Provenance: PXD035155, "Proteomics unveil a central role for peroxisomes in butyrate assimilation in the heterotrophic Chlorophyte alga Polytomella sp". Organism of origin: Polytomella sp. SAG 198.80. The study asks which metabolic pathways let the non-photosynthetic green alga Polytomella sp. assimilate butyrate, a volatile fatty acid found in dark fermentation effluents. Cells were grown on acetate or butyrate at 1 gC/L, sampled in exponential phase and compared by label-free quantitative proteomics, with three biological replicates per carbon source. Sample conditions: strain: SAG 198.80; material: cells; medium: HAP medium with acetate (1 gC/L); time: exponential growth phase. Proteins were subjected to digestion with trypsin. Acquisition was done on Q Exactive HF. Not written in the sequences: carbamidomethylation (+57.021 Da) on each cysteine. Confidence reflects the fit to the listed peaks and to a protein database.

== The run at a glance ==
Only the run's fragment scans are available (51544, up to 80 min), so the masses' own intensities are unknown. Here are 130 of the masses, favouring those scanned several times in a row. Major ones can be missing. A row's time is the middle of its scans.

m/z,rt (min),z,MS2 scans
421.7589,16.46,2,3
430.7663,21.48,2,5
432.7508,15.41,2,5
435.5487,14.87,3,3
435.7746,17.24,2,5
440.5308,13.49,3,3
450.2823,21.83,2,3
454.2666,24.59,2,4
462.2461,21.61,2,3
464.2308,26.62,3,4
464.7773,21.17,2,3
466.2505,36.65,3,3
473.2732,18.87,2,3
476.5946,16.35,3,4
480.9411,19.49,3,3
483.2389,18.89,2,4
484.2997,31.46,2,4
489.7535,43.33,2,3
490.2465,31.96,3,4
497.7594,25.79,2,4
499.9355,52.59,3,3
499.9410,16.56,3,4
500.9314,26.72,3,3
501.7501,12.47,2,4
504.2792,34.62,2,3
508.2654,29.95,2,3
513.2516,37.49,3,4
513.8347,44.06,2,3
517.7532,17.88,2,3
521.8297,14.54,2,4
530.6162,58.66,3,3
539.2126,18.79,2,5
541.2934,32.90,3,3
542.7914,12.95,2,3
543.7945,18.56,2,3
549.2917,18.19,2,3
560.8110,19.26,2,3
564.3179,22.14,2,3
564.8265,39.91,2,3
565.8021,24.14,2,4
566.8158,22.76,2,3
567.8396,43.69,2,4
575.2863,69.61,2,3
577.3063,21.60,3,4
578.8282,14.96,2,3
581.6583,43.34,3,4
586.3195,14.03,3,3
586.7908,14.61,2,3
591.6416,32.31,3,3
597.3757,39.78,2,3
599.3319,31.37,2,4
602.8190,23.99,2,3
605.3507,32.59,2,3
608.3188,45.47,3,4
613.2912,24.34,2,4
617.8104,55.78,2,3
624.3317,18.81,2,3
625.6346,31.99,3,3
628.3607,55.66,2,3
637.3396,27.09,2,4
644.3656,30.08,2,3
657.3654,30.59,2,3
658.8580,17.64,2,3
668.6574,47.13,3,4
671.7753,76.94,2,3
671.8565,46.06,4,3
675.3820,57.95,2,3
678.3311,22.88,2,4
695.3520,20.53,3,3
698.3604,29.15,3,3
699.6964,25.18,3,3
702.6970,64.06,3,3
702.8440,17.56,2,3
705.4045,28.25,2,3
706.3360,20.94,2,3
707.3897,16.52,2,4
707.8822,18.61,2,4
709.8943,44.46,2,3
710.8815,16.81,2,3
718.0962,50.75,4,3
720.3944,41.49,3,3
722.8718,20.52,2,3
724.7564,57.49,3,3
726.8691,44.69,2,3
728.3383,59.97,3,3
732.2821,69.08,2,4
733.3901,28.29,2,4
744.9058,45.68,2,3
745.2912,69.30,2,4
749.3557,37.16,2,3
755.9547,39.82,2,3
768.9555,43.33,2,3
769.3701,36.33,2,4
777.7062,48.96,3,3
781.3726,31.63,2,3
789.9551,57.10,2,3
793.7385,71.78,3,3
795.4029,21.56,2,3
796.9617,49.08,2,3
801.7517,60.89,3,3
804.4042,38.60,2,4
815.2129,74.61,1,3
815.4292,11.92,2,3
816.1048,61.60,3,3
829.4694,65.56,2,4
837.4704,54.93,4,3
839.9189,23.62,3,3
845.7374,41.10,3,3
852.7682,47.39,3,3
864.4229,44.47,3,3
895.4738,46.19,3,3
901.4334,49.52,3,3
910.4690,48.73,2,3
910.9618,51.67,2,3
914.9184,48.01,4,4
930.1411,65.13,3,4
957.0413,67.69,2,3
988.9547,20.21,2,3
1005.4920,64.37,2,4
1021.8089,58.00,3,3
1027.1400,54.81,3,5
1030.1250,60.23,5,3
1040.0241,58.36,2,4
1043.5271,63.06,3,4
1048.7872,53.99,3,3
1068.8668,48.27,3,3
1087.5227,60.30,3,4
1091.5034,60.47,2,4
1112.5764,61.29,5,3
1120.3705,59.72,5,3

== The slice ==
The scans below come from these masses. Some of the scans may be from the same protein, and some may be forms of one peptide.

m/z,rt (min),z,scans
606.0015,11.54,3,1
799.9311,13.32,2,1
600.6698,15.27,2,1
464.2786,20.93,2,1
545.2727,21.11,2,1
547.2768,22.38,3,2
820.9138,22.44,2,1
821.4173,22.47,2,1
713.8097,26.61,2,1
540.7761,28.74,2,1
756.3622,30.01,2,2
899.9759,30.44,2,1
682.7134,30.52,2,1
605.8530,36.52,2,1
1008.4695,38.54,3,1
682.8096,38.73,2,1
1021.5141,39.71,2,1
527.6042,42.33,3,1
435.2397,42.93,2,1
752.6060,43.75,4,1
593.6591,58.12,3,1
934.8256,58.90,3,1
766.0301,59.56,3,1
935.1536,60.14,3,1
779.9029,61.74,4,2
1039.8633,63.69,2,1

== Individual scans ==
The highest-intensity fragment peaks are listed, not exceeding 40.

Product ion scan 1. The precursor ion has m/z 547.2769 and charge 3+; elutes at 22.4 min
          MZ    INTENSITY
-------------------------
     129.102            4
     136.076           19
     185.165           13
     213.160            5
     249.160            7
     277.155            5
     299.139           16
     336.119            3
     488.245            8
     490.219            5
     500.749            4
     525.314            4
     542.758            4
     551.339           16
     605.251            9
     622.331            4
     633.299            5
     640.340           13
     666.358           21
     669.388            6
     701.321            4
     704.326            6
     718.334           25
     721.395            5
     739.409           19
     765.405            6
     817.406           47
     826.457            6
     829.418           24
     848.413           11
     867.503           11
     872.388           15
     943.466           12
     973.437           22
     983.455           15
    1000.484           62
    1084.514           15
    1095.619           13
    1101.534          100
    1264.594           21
Assignment: LVYYTGNYDTFRK (prob. 99%)
Protein: ABC transporter domain-containing protein (PPAR00522_LOCUS490, A0A7S0UP19, Polytomella parva)
Interpreted peaks: 129.10 (y_1-18), 136.08 (imm(Y)), 185.17 (a_2), 213.16 (b_2), 500.75 (y_8(2+)), 542.76 (y_9-17(2+)), 551.34 (y_4), 622.33 (b_5-18), 640.34 (b_5), 666.36 (y_5), 829.42 (y_6), 943.47 (y_7), 983.46 (y_8-17), 1000.48 (y_8), 1084.51 (y_9-17), 1101.53 (y_9), 1264.59 (y_10)

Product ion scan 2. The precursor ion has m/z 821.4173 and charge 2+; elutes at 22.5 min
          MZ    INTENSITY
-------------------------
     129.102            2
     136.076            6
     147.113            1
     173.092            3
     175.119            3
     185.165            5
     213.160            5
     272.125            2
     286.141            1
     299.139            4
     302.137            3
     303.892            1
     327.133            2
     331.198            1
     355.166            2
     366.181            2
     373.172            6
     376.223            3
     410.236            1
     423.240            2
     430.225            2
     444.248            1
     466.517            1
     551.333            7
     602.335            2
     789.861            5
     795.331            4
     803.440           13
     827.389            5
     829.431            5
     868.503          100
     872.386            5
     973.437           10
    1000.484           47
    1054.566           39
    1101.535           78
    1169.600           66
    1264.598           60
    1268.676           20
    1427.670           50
Assignment: LVYYTGNYDTFRK at M+2 (prob. 99%)
Protein: ABC transporter domain-containing protein (PPAR00522_LOCUS490, A0A7S0UP19, Polytomella parva)
Interpreted peaks: 129.10 (y_1-18), 136.08 (imm(Y)), 147.11 (y_1), 185.17 (a_2), 213.16 (b_2), 299.14 (int(YY-28)), 327.13 (int(YY)), 376.22 (b_3), 551.33 (y_4), 829.43 (y_6), 1000.48 (y_8), 1101.54 (y_9), 1264.60 (y_10), 1427.67 (y_11)

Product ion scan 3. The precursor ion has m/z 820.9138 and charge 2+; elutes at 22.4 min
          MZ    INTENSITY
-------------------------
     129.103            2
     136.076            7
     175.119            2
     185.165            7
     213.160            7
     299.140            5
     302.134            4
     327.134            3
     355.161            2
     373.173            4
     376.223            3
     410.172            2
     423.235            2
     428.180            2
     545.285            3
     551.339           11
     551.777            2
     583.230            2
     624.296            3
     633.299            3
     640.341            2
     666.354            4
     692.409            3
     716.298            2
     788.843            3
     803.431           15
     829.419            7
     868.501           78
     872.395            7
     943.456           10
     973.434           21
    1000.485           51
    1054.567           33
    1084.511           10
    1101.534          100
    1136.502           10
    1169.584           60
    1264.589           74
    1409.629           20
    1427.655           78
Assignment: LVYYTGNYDTFRK at M+1 (prob. 99%)
Protein: ABC transporter domain-containing protein (PPAR00522_LOCUS490, A0A7S0UP19, Polytomella parva)
Interpreted peaks: 129.10 (y_1-18), 136.08 (imm(Y)), 185.17 (a_2), 213.16 (b_2), 299.14 (int(YY-28)), 327.13 (int(YY)), 376.22 (b_3), 410.17 (int(YYT-18)), 428.18 (int(YYT)), 624.30 (y_10-17(2+)), 640.34 (b_5), 666.35 (y_5), 829.42 (y_6), 943.46 (y_7), 1000.49 (y_8), 1084.51 (y_9-17), 1101.53 (y_9), 1264.59 (y_10), 1409.63 (y_11-18), 1427.66 (y_11)

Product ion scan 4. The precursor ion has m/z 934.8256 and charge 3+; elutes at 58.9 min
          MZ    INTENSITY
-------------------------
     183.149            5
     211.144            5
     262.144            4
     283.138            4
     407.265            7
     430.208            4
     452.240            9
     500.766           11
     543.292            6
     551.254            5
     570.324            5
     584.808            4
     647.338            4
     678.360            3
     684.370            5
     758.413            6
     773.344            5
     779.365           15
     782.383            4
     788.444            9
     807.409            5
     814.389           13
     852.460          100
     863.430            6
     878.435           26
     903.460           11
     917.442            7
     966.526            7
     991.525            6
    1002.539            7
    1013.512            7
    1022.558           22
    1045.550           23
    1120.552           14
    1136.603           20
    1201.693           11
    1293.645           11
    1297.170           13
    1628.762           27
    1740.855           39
Assignment: LPPPVLPFHDVSFGYNGLPANFLYK (prob. 90%)
Protein: ABC transporter domain-containing protein (PPAR00522_LOCUS490, A0A7S0UP19, Polytomella parva)
Interpreted peaks: 183.15 (a_2), 211.14 (b_2), 283.14 (int(PAN)), 407.27 (int(PPVL)), 430.21 (int(PANF)), 543.29 (int(PANFL)), 570.32 (y_4), 684.37 (y_5), 852.46 (y_7), 1022.56 (y_9), 1136.60 (y_10)

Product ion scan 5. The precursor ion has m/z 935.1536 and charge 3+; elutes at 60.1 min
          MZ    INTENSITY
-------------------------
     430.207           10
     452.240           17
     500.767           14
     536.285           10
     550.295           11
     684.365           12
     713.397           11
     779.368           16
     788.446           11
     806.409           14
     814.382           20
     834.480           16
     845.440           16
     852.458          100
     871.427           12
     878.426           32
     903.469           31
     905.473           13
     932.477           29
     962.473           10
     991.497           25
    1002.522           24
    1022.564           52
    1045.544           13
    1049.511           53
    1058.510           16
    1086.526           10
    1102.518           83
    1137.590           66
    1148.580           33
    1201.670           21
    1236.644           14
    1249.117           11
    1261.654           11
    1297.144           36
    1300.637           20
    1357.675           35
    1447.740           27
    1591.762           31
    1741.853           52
Against scan 4, this peptide measures about 0.98 Da heavier. Recurring here: scan 4's y_5, y_7 and y_9. Moved by the same mass: that scan's y_10 to 1137.59.
Assignment: LPPPVLPFHDVSFGYN[Deamidated]GLPANFLYK (prob. 90%)
Protein: ABC transporter domain-containing protein (PPAR00522_LOCUS490, A0A7S0UP19, Polytomella parva)
Interpreted peaks: 430.21 (int(PANF)), 684.37 (y_5), 852.46 (y_7), 1022.56 (y_9), 1137.59 (y_10), 1297.14 (y_23(2+)), 1300.64 (y_11), 1357.68 (y_12), 1591.76 (y_14)

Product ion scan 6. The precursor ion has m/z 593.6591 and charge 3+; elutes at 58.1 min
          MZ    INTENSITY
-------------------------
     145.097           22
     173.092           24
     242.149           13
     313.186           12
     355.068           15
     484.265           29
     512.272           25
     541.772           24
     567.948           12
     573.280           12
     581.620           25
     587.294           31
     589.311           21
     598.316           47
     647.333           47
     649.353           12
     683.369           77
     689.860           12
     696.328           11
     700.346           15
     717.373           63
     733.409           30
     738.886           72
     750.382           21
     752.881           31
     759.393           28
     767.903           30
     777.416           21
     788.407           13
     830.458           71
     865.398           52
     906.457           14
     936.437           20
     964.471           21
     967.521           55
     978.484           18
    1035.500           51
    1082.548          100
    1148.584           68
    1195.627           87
Assignment: TALQAVIDHIQEELAK (prob. 99%)
Protein: ABC transporter domain-containing protein (PPAR00522_LOCUS490, A0A7S0UP19, Polytomella parva)
Interpreted peaks: 145.10 (a_2), 173.09 (b_2), 242.15 (int(LQ)), 313.19 (int(ALQ)), 484.27 (y_8(2+)), 541.77 (y_9(2+)), 589.31 (y_5), 598.32 (y_10(2+)), 683.37 (y_12(2+)), 700.35 (y_6-17), 717.37 (y_6), 738.89 (y_13-17(2+)), 830.46 (y_7), 967.52 (y_8), 1082.55 (y_9), 1195.63 (y_10)

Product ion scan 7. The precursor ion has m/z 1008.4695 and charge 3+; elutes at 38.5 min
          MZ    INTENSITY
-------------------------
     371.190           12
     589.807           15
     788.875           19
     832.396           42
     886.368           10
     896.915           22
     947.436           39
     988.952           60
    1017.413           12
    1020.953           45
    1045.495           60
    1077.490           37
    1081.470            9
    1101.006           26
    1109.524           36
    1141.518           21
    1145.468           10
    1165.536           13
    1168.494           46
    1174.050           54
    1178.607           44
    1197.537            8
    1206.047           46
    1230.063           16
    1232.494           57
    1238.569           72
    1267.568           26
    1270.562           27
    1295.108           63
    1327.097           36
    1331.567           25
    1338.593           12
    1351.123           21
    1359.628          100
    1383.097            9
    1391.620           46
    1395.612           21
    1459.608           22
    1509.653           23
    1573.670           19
Assignment: LQELEEQIM[Oxidation]TESGPEDERLEALYER (prob. 99%)
Protein: ABC transporter domain-containing protein (PPAR00522_LOCUS490, A0A7S0UP19, Polytomella parva)
Interpreted peaks: 371.19 (b_3), 589.81 (y_9(2+)), 788.88 (y_13(2+)), 832.40 (y_14(2+)), 896.92 (y_15(2+)), 947.44 (y_16(2+)), 988.95 (y_17-64(2+)), 1020.95 (y_17(2+)), 1045.50 (y_18-64(2+)), 1077.49 (y_18(2+)), 1109.52 (y_19-64(2+)), 1141.52 (y_19(2+)), 1174.05 (y_20-64(2+)), 1178.61 (y_9), 1197.54 (y_20-17(2+)), 1206.05 (y_20(2+)), 1238.57 (y_21-64(2+)), 1270.56 (y_21(2+)), 1295.11 (y_22-64(2+)), 1327.10 (y_22(2+)), 1359.63 (y_23-64(2+)), 1383.10 (y_23-17(2+)), 1391.62 (y_23(2+))
Probable co-eluting peptide: DLTLNGAVSQMYNEM[Oxidation]ASR (2+, m/z 1008.46): 886.37 (y_7), 1145.47 (y_9), 1232.49 (y_10), 1331.57 (y_11), 1459.61 (y_13), 1573.67 (y_14)

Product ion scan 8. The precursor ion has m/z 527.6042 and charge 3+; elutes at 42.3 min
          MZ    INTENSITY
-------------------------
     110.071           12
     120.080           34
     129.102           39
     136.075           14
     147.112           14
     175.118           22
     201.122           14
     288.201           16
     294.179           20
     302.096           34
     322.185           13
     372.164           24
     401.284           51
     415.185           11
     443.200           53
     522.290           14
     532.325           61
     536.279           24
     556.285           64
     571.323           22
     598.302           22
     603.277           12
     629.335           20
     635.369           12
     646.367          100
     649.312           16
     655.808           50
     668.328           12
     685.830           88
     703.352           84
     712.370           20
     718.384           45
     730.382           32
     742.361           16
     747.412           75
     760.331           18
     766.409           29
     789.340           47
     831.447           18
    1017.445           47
Assignment: GVIDGEDKMIDLFK at M+1 (prob. 99%)
Protein: PI31 proteasome regulator N-terminal domain-containing protein (PPAR00522_LOCUS721, A0A7S0Y9I7, Polytomella parva)
Interpreted peaks: 120.08 (imm(F)), 129.10 (a_2), 147.11 (y_1), 294.18 (y_2), 302.10 (int(DGE)), 522.29 (y_4), 598.30 (y_10(2+)), 635.37 (y_5), 655.81 (y_11(2+)), 703.35 (y_12-18(2+)), 712.37 (y_12(2+)), 766.41 (y_6)

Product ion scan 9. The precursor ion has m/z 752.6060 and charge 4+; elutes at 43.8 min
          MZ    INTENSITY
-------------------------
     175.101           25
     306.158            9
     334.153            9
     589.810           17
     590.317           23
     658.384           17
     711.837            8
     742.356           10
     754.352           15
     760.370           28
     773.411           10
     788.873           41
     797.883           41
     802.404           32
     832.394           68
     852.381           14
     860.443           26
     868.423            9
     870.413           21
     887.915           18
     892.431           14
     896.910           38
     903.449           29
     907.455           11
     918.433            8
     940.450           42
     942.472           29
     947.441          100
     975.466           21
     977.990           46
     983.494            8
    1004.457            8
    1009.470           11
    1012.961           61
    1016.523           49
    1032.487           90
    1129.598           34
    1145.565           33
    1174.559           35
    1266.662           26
Compared with scan 7, the neutral mass is about 15.99 Da lighter. Recurring here: scan 7's y_9(2+), y_13(2+), y_14(2+), y_15(2+) and y_16(2+). Moved by the same mass, divided by the ion's charge: that scan's y_17(2+) to 1012.96.
Assignment: LQELEEQIMTESGPEDERLEALYER (prob. 90%)
Protein: ABC transporter domain-containing protein (PPAR00522_LOCUS490, A0A7S0UP19, Polytomella parva)
Interpreted peaks: 589.81 (y_9(2+)), 711.84 (y_11(2+)), 742.36 (b_6), 760.37 (y_12(2+)), 788.87 (y_13(2+)), 832.39 (y_14(2+)), 870.41 (b_7), 887.92 (y_15-18(2+)), 896.91 (y_15(2+)), 947.44 (y_16(2+)), 983.49 (b_8), 1004.46 (y_17-17(2+)), 1012.96 (y_17(2+))

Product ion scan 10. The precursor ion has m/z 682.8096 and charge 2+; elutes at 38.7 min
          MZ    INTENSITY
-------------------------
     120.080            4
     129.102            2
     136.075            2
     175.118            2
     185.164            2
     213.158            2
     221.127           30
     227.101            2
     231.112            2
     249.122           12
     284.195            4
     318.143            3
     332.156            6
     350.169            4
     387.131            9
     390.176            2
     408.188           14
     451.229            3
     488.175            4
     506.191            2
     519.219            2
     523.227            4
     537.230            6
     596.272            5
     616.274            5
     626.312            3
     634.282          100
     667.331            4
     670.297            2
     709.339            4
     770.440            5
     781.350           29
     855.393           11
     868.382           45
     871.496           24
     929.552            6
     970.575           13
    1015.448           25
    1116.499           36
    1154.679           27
Assignment: TFTFSFPECTK (prob. 99%)
Protein: ABC transporter domain-containing protein (PPAR00522_LOCUS490, A0A7S0UP19, Polytomella parva)
Interpreted peaks: 120.08 (imm(F)), 129.10 (y_1-18), 221.13 (a_2), 227.10 (int(PE)), 231.11 (b_2-18), 249.12 (b_2), 332.16 (b_3-18), 350.17 (b_3), 387.13 (int(PEC)), 390.18 (y_3-18), 408.19 (y_3), 488.18 (int(PECT)), 519.22 (y_4-18), 537.23 (y_4), 616.27 (y_5-18), 634.28 (y_5), 781.35 (y_6), 868.38 (y_7), 1015.45 (y_8), 1116.50 (y_9)

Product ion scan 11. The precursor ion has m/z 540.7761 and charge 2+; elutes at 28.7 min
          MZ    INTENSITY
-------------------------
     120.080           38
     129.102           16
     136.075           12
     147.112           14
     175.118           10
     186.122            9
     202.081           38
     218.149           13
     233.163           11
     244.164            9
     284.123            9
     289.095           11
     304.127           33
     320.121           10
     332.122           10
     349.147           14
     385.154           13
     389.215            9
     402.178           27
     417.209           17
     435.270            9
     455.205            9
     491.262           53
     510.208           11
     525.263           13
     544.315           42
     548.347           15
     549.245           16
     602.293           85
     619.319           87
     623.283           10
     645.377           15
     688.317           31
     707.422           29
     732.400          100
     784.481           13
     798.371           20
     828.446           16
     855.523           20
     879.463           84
Assignment: SNFLQCIAK (prob. 99%)
Protein: ABC transporter domain-containing protein (PPAR00522_LOCUS490, A0A7S0UP19, Polytomella parva)
Interpreted peaks: 120.08 (imm(F)), 129.10 (y_1-18), 147.11 (y_1), 202.08 (b_2), 218.15 (y_2), 289.10 (int(QC)), 332.12 (b_3-17), 349.15 (b_3), 389.22 (int(FLQ)), 402.18 (int(LQC)), 491.26 (y_4), 549.25 (int(FLQC)), 602.29 (y_5-17), 619.32 (y_5), 732.40 (y_6), 879.46 (y_7)

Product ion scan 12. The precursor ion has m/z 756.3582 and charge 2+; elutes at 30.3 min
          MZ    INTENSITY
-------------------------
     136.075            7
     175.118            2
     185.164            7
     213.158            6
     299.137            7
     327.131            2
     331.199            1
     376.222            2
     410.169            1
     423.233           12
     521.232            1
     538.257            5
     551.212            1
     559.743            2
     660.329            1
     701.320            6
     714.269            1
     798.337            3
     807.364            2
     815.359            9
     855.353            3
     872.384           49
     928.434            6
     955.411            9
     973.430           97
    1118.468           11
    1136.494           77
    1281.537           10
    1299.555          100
Relative to scan 1, the neutral mass is about 128.11 Da lighter. The peaks in common include scan 1's b_2. Shifted by that mass: that scan's y_4 to 423.23 (y_3 here), y_5 to 538.26 (y_4 here), y_6 to 701.32 (y_5 here), y_7 to 815.36 (y_6 here), y_8 to 872.38 (y_7 here).
Assignment: LVYYTGNYDTFR (prob. 99%)
Protein: ABC transporter domain-containing protein (PPAR00522_LOCUS490, A0A7S0UP19, Polytomella parva)
Interpreted peaks: 136.08 (imm(Y)), 175.12 (y_1), 185.16 (a_2), 213.16 (b_2), 299.14 (int(YY-28)), 327.13 (int(YY)), 376.22 (b_3), 423.23 (y_3), 521.23 (y_4-17), 538.26 (y_4), 559.74 (y_9-18(2+)), 701.32 (y_5), 798.34 (y_6-17), 815.36 (y_6), 855.35 (y_7-17), 872.38 (y_7), 973.43 (y_8), 1136.49 (y_9), 1281.54 (y_10-18), 1299.56 (y_10)

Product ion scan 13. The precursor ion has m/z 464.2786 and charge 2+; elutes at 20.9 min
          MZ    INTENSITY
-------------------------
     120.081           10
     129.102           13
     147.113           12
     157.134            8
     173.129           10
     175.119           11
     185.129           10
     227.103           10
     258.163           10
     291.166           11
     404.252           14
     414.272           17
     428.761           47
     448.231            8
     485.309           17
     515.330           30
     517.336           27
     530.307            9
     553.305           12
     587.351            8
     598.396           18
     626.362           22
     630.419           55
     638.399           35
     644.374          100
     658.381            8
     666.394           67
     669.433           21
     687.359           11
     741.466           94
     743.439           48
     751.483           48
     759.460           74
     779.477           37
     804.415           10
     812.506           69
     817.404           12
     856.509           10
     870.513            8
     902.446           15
Assignment: APEILLGSK (prob. 99%)
Protein: cyclin-dependent kinase (PPAR00522_LOCUS14842, A0A7S0YK75, Polytomella parva)
Interpreted peaks: 129.10 (y_1-18), 147.11 (y_1), 291.17 (y_3), 404.25 (y_4), 428.76 (y_8(2+)), 517.34 (y_5), 630.42 (y_6), 759.46 (y_7), 856.51 (y_8)

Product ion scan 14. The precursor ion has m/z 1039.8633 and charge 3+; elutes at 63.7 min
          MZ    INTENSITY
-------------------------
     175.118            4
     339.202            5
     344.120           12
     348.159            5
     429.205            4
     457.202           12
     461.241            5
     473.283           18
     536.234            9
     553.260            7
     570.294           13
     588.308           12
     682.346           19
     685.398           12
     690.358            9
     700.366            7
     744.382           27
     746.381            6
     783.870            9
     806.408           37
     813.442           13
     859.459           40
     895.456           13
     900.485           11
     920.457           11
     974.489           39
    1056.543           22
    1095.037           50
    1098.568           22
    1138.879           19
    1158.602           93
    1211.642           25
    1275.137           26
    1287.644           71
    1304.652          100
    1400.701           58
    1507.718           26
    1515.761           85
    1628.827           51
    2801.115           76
Assignment: NN[Deamidated]NLLLLDEPTNHLDIEAIDSLADAINR (prob. 50%); else NNN[Deamidated]LLLLDEPTNHLDIEAIDSLADAINR (prob. 30%); else N[Deamidated]NNLLLLDEPTNHLDIEAIDSLADAINR (prob. 5%)
Localization is not certain.
Protein: ABC transporter domain-containing protein (PPAR00522_LOCUS490, A0A7S0UP19, Polytomella parva)
Interpreted peaks, assuming the first: 175.12 (y_1), 344.12 (b_3), 429.21 (a_4), 457.20 (b_4), 473.28 (y_4), 553.26 (b_5-17), 570.29 (b_5), 588.31 (y_5), 806.41 (y_15-17(2+)), 859.46 (y_8), 974.49 (y_9), 1095.04 (y_20-18(2+)), 1158.60 (y_11), 1287.64 (y_12), 1515.76 (y_14), 1628.83 (y_15)

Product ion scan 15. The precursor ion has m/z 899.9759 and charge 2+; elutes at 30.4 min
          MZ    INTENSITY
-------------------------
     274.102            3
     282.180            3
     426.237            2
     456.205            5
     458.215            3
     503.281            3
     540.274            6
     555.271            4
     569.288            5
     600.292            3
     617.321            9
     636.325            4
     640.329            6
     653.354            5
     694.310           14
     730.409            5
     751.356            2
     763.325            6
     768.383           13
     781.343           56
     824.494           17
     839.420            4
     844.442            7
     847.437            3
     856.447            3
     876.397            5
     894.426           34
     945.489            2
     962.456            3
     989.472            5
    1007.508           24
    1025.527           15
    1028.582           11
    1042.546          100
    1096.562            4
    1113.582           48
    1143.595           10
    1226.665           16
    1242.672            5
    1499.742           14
Assignment: VTVSGELAPTNLNLDQK (prob. 99%)
Protein: Uncharacterized protein (PPAR00522_LOCUS2276, A0A7S0ULA3, Polytomella parva)
Interpreted peaks: 274.10 (int(SGE)), 282.18 (b_3-18), 426.24 (b_5-18), 503.28 (y_4), 540.27 (int(PTNLN)), 555.27 (b_6-18), 600.29 (y_5-17), 617.32 (y_5), 653.35 (int(PTNLNL)), 730.41 (y_6), 844.44 (y_7), 945.49 (y_8), 1025.53 (y_9-17), 1042.55 (y_9), 1096.56 (y_10-17), 1113.58 (y_10), 1226.67 (y_11), 1499.74 (y_14)

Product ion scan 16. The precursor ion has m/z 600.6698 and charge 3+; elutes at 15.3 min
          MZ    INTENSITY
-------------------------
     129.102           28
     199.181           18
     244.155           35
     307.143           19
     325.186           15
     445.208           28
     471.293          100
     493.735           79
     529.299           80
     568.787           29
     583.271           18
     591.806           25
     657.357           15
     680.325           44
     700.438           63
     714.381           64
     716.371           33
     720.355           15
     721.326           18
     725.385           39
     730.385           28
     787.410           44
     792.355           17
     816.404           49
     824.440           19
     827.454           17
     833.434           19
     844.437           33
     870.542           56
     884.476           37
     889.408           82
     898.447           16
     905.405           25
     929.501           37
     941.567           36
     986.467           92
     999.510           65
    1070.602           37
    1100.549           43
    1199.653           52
Assignment: ILDKMEEAGLTKPVQK (prob. 99%)
Protein: ABC transporter domain-containing protein (PPAR00522_LOCUS490, A0A7S0UP19, Polytomella parva)
Interpreted peaks: 129.10 (y_1-18), 199.18 (a_2), 325.19 (int(PVQ)), 471.29 (y_4), 700.44 (y_6), 730.39 (b_6), 787.41 (y_14(2+)), 827.45 (b_15(2+)), 870.54 (y_8), 941.57 (y_9), 1070.60 (y_10), 1100.55 (b_10), 1199.65 (y_11)
Probable co-eluting peptide: VTDGLGQPIDGK (2+, m/z 600.32): 529.30 (y_5), 657.36 (y_6), 714.38 (y_7), 884.48 (y_9), 999.51 (y_10)

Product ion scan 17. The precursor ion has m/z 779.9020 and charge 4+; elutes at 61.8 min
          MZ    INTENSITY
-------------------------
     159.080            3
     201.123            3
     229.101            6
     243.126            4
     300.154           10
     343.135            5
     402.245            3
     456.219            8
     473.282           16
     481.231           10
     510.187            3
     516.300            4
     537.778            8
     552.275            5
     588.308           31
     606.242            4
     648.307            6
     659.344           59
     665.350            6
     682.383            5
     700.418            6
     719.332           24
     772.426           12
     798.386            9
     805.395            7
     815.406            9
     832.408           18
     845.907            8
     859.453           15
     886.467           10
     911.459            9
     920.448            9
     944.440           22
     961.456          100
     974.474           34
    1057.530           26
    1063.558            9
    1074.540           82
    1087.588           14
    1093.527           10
Assignment: NNNLLLLDEPTNHLDIEAIDSLADAINR (prob. 90%)
Protein: ABC transporter domain-containing protein (PPAR00522_LOCUS490, A0A7S0UP19, Polytomella parva)
Interpreted peaks: 300.15 (int(AID)), 343.14 (b_3), 402.25 (y_3), 456.22 (b_4), 473.28 (y_4), 552.28 (b_5-17), 588.31 (y_5), 659.34 (y_6), 665.35 (b_6-17), 682.38 (b_6), 772.43 (y_7), 859.45 (y_8), 974.47 (y_9)

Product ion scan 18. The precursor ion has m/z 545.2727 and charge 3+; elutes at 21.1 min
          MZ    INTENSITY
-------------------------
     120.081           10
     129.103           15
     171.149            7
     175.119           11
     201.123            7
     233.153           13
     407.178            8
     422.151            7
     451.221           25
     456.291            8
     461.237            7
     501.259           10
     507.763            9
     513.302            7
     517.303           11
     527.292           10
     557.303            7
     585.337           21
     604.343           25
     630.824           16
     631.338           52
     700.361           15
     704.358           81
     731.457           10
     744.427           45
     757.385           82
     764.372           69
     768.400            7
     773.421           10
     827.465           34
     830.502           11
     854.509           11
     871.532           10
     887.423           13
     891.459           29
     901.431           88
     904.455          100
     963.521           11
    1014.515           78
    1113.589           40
Assignment: VNCFVLHCSLQTR (prob. 99%)
Protein: PI31 proteasome regulator N-terminal domain-containing protein (PPAR00522_LOCUS721, A0A7S0Y9I7, Polytomella parva)
Interpreted peaks: 120.08 (imm(F)), 175.12 (y_1), 407.18 (int(CFV)), 422.15 (int(NCF)), 451.22 (y_7(2+)), 507.76 (y_8(2+)), 517.30 (y_4), 557.30 (y_9(2+)), 604.34 (y_5), 630.82 (y_10(2+)), 764.37 (y_6), 901.43 (y_7), 1014.52 (y_8), 1113.59 (y_9)

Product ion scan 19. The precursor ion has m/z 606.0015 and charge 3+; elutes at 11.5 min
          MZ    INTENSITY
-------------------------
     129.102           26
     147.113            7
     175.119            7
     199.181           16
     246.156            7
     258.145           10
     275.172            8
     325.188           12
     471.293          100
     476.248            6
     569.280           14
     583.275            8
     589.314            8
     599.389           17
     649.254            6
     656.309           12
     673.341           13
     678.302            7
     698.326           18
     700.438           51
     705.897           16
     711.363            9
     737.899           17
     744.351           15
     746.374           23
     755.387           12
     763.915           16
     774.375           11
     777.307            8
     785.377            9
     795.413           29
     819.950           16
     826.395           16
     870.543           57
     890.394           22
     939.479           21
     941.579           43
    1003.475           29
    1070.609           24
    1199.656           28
Compared with scan 16, this peptide measures about 16.00 Da heavier. Shared peaks include that scan's y_4, y_6, y_8, y_9, y_10 and y_11. Moved by the same mass, divided by the ion's charge: that scan's b_6 to 746.37, y_14(2+) to 795.41.
Assignment: ILDKM[Oxidation]EEAGLTKPVQK (prob. 99%)
Protein: ABC transporter domain-containing protein (PPAR00522_LOCUS490, A0A7S0UP19, Polytomella parva)
Interpreted peaks: 129.10 (y_1-18), 147.11 (y_1), 199.18 (a_2), 258.15 (y_2-17), 275.17 (y_2), 325.19 (int(PVQ)), 471.29 (y_4), 599.39 (y_5), 700.44 (y_6), 705.90 (y_13-64(2+)), 737.90 (y_13(2+)), 746.37 (b_6), 795.41 (y_14(2+)), 870.54 (y_8), 939.48 (b_9-64), 941.58 (y_9), 1003.48 (b_9), 1070.61 (y_10), 1199.66 (y_11)

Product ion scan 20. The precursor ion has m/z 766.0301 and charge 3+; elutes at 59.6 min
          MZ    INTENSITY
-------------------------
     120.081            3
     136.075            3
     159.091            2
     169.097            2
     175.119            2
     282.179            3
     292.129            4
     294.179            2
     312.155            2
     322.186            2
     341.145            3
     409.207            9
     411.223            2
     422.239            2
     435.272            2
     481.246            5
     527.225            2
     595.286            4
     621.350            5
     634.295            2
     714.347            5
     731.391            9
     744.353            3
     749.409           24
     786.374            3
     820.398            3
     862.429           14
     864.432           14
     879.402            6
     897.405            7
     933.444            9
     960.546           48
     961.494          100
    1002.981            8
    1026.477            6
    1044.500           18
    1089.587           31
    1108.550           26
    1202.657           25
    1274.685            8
Assignment: YQPPVDWSSQFPDQWIFR (prob. 99%)
Protein: PI31 proteasome regulator N-terminal domain-containing protein (PPAR00522_LOCUS721, A0A7S0Y9I7, Polytomella parva)
Interpreted peaks: 120.08 (imm(F)), 136.08 (imm(Y)), 159.09 (imm(W)), 175.12 (y_1), 292.13 (b_2), 294.18 (int(PPV)), 312.16 (int(PVD)), 322.19 (y_2), 341.15 (int(PDQ)), 409.21 (int(PPVD)), 422.24 (int(QPPV)), 435.27 (y_3), 481.25 (y_7(2+)), 527.23 (int(PDQW)), 595.29 (int(PPVDW)), 621.35 (y_4), 749.41 (y_5), 864.43 (y_6), 897.41 (y_14-17(2+)), 961.49 (y_7), 1002.98 (y_16(2+)), 1108.55 (y_8)

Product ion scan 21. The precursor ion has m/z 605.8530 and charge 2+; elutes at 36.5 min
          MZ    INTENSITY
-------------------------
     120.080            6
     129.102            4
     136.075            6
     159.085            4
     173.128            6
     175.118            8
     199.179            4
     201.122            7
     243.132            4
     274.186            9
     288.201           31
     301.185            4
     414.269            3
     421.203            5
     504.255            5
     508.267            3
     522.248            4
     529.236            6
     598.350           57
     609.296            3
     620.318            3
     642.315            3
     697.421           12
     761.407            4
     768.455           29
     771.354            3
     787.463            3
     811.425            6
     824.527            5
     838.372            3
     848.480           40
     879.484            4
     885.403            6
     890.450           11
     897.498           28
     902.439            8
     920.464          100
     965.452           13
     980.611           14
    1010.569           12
Assignment: SLLEAVPSLGPK (prob. 99%)
Protein: cyclin-dependent kinase (PPAR00522_LOCUS14842, A0A7S0YK75, Polytomella parva)
Interpreted peaks: 129.10 (y_1-18), 173.13 (a_2), 201.12 (b_2), 301.19 (y_3), 414.27 (y_4), 598.35 (y_6), 697.42 (y_7), 768.46 (y_8), 879.48 (y_9-18), 897.50 (y_9)

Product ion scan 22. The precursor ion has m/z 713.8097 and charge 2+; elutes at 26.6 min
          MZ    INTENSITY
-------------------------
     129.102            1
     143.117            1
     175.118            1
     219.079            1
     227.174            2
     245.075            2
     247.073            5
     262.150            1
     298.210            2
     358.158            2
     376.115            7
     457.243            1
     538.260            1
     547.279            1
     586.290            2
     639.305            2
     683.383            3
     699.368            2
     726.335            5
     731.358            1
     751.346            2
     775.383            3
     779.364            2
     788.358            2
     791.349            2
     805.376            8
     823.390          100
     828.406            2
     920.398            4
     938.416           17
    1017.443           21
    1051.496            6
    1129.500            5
Assignment: MDELDPSTFESR (prob. 99%)
Protein: ABC transporter domain-containing protein (PPAR00522_LOCUS490, A0A7S0UP19, Polytomella parva)
Interpreted peaks: 175.12 (y_1), 219.08 (a_2), 245.08 (int(DE)), 247.07 (b_2), 262.15 (y_2), 358.16 (int(DEL)), 376.12 (b_3), 538.26 (y_4), 639.31 (y_5), 726.34 (y_6), 805.38 (y_7-18), 823.39 (y_7), 920.40 (y_8-18), 938.42 (y_8), 1051.50 (y_9)

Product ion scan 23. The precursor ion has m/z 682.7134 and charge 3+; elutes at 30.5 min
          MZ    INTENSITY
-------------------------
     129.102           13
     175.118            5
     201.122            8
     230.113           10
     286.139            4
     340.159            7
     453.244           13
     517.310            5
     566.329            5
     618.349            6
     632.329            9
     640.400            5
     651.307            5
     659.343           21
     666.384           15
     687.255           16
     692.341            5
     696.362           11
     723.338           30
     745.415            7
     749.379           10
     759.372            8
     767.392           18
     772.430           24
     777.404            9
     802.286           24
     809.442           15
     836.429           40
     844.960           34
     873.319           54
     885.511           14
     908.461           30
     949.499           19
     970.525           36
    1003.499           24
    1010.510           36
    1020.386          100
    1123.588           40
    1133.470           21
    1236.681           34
Assignment: DLKPQNLLIDKENYTLK at M+1 (prob. 90%)
Protein: cyclin-dependent kinase (PPAR00522_LOCUS14842, A0A7S0YK75, Polytomella parva)
Interpreted peaks: 129.10 (y_1-18), 201.12 (a_2), 340.16 (int(PQN)), 453.24 (int(PQNL)), 566.33 (int(PQNLL)), 666.38 (y_11-18(2+)), 696.36 (b_6), 749.38 (y_6-18), 767.39 (y_6), 809.44 (b_7), 844.96 (y_14(2+)), 1010.51 (y_8), 1123.59 (y_9), 1236.68 (y_10)

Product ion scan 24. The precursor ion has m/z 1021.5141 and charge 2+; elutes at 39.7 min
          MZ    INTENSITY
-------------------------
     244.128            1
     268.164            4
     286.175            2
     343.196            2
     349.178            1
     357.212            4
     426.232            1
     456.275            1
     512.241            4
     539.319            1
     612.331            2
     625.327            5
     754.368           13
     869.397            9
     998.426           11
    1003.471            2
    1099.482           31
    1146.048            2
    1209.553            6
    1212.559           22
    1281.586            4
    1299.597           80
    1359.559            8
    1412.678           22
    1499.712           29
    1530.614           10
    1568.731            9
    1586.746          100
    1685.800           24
Assignment: LTAAVSSLSLTEDEIYSSR (prob. 99%)
Protein: ABC transporter domain-containing protein (PPAR00522_LOCUS490, A0A7S0UP19, Polytomella parva)
Interpreted peaks: 244.13 (int(TAA)), 268.16 (b_3-18), 286.18 (b_3), 343.20 (int(TAAV)), 349.18 (y_3), 357.21 (b_4), 456.28 (b_5), 512.24 (y_4), 612.33 (b_7-18), 625.33 (y_5), 754.37 (y_6), 869.40 (y_7), 998.43 (y_8), 1099.48 (y_9), 1212.56 (y_10), 1281.59 (y_11-18), 1299.60 (y_11), 1412.68 (y_12), 1499.71 (y_13), 1568.73 (y_14-18), 1586.75 (y_14), 1685.80 (y_15)

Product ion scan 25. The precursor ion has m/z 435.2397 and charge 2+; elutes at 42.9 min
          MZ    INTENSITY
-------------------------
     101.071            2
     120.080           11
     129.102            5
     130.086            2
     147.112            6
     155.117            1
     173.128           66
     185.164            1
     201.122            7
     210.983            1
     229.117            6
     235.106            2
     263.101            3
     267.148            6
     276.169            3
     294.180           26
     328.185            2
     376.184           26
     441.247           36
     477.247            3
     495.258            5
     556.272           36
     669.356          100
Assignment: TVLDFFK (prob. 99%)
Protein: ABC transporter domain-containing protein (PPAR00522_LOCUS490, A0A7S0UP19, Polytomella parva)
Interpreted peaks: 120.08 (imm(F)), 129.10 (y_1-18), 130.09 (y_1-17), 147.11 (y_1), 173.13 (a_2), 201.12 (b_2), 229.12 (int(LD)), 235.11 (int(DF-28)), 263.10 (int(DF)), 276.17 (y_2-18), 294.18 (y_2), 328.19 (int(VLD)), 376.18 (int(LDF)), 441.25 (y_3), 556.27 (y_4), 669.36 (y_5)

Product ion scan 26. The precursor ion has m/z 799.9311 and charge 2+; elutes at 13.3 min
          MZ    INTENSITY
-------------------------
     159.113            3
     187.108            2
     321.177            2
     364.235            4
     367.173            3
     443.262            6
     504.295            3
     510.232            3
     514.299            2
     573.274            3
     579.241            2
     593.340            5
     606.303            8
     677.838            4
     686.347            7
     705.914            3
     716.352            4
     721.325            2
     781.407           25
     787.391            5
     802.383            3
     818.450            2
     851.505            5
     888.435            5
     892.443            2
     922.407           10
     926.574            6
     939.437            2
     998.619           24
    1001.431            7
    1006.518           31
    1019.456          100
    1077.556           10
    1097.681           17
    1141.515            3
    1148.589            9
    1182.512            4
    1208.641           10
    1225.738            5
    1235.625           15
Assignment: LLHSAAPQPSYISSK (prob. 90%)
Protein: PI31 proteasome regulator N-terminal domain-containing protein (PPAR00522_LOCUS721, A0A7S0Y9I7, Polytomella parva)
Interpreted peaks: 321.18 (y_3), 364.24 (b_3), 367.17 (int(HSAA)), 504.30 (b_5-18), 593.34 (b_6), 677.84 (y_13-18(2+)), 686.35 (int(PQPSYI)), 781.41 (y_7), 818.45 (b_8), 892.44 (y_8-17), 1006.52 (y_9), 1077.56 (y_10), 1148.59 (y_11), 1235.63 (y_12)
Probable co-eluting peptide: SVDNYPSNDCLGTR (2+, m/z 799.35): 187.11 (b_2), 579.24 (b_5), 606.30 (y_5), 721.33 (y_6), 922.41 (y_8), 1019.46 (y_9), 1182.51 (y_10)

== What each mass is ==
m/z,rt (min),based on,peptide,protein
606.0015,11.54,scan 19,ILDKM[Oxidation]EEAGLTKPVQK,ABC transporter domain-containing protein (A0A7S0UP19)
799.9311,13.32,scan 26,LLHSAAPQPSYISSK,PI31 proteasome regulator N-terminal domain-containing protein (A0A7S0Y9I7)
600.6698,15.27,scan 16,ILDKMEEAGLTKPVQK,ABC transporter domain-containing protein (A0A7S0UP19)
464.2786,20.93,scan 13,APEILLGSK,cyclin-dependent kinase (A0A7S0YK75)
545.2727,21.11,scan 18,VNCFVLHCSLQTR,PI31 proteasome regulator N-terminal domain-containing protein (A0A7S0Y9I7)
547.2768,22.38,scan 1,LVYYTGNYDTFRK,ABC transporter domain-containing protein (A0A7S0UP19)
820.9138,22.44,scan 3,LVYYTGNYDTFRK at M+1,ABC transporter domain-containing protein (A0A7S0UP19)
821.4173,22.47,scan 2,LVYYTGNYDTFRK at M+2,ABC transporter domain-containing protein (A0A7S0UP19)
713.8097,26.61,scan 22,MDELDPSTFESR,ABC transporter domain-containing protein (A0A7S0UP19)
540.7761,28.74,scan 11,SNFLQCIAK,ABC transporter domain-containing protein (A0A7S0UP19)
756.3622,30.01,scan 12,LVYYTGNYDTFR,ABC transporter domain-containing protein (A0A7S0UP19)
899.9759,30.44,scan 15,VTVSGELAPTNLNLDQK,Uncharacterized protein (A0A7S0ULA3)
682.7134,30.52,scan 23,DLKPQNLLIDKENYTLK at M+1,cyclin-dependent kinase (A0A7S0YK75)
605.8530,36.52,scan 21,SLLEAVPSLGPK,cyclin-dependent kinase (A0A7S0YK75)
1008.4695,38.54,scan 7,LQELEEQIM[Oxidation]TESGPEDERLEALYER,ABC transporter domain-containing protein (A0A7S0UP19)
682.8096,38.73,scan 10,TFTFSFPECTK,ABC transporter domain-containing protein (A0A7S0UP19)
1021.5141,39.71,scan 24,LTAAVSSLSLTEDEIYSSR,ABC transporter domain-containing protein (A0A7S0UP19)
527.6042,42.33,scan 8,GVIDGEDKMIDLFK at M+1,PI31 proteasome regulator N-terminal domain-containing protein (A0A7S0Y9I7)
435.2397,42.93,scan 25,TVLDFFK,ABC transporter domain-containing protein (A0A7S0UP19)
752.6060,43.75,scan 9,LQELEEQIMTESGPEDERLEALYER,ABC transporter domain-containing protein (A0A7S0UP19)
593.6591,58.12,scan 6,TALQAVIDHIQEELAK,ABC transporter domain-containing protein (A0A7S0UP19)
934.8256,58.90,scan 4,LPPPVLPFHDVSFGYNGLPANFLYK,ABC transporter domain-containing protein (A0A7S0UP19)
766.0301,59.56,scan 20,YQPPVDWSSQFPDQWIFR,PI31 proteasome regulator N-terminal domain-containing protein (A0A7S0Y9I7)
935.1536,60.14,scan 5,LPPPVLPFHDVSFGYN[Deamidated]GLPANFLYK,ABC transporter domain-containing protein (A0A7S0UP19)
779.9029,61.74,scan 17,NNNLLLLDEPTNHLDIEAIDSLADAINR,ABC transporter domain-containing protein (A0A7S0UP19)
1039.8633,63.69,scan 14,NN[Deamidated]NLLLLDEPTNHLDIEAIDSLADAINR (site uncertain),ABC transporter domain-containing protein (A0A7S0UP19)

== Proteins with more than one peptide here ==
- Scans 1, 2, 3, 4, 5, 6, 7, 9, 10, 11, 12, 14, 16, 17, 19, 22, 24 and 25: 12 peptides of ABC transporter domain-containing protein (PPAR00522_LOCUS490, A0A7S0UP19, Polytomella parva). These scans cover residues 27-45, 99-107, 131-183, 279-291, 337-352, 355-390, 454-460 and 514-541 of its 600 residues.
- Scans 8, 18, 20 and 26: 4 peptides of PI31 proteasome regulator N-terminal domain-containing protein (PPAR00522_LOCUS721, A0A7S0Y9I7, Polytomella parva). These scans cover residues 8-22, 55-72, 79-91 and 132-145 of its 209 residues.
- Scans 13, 21 and 23: 3 peptides of cyclin-dependent kinase (PPAR00522_LOCUS14842, A0A7S0YK75, Polytomella parva). These scans cover residues 135-151, 179-187 and 256-267 of its 340 residues.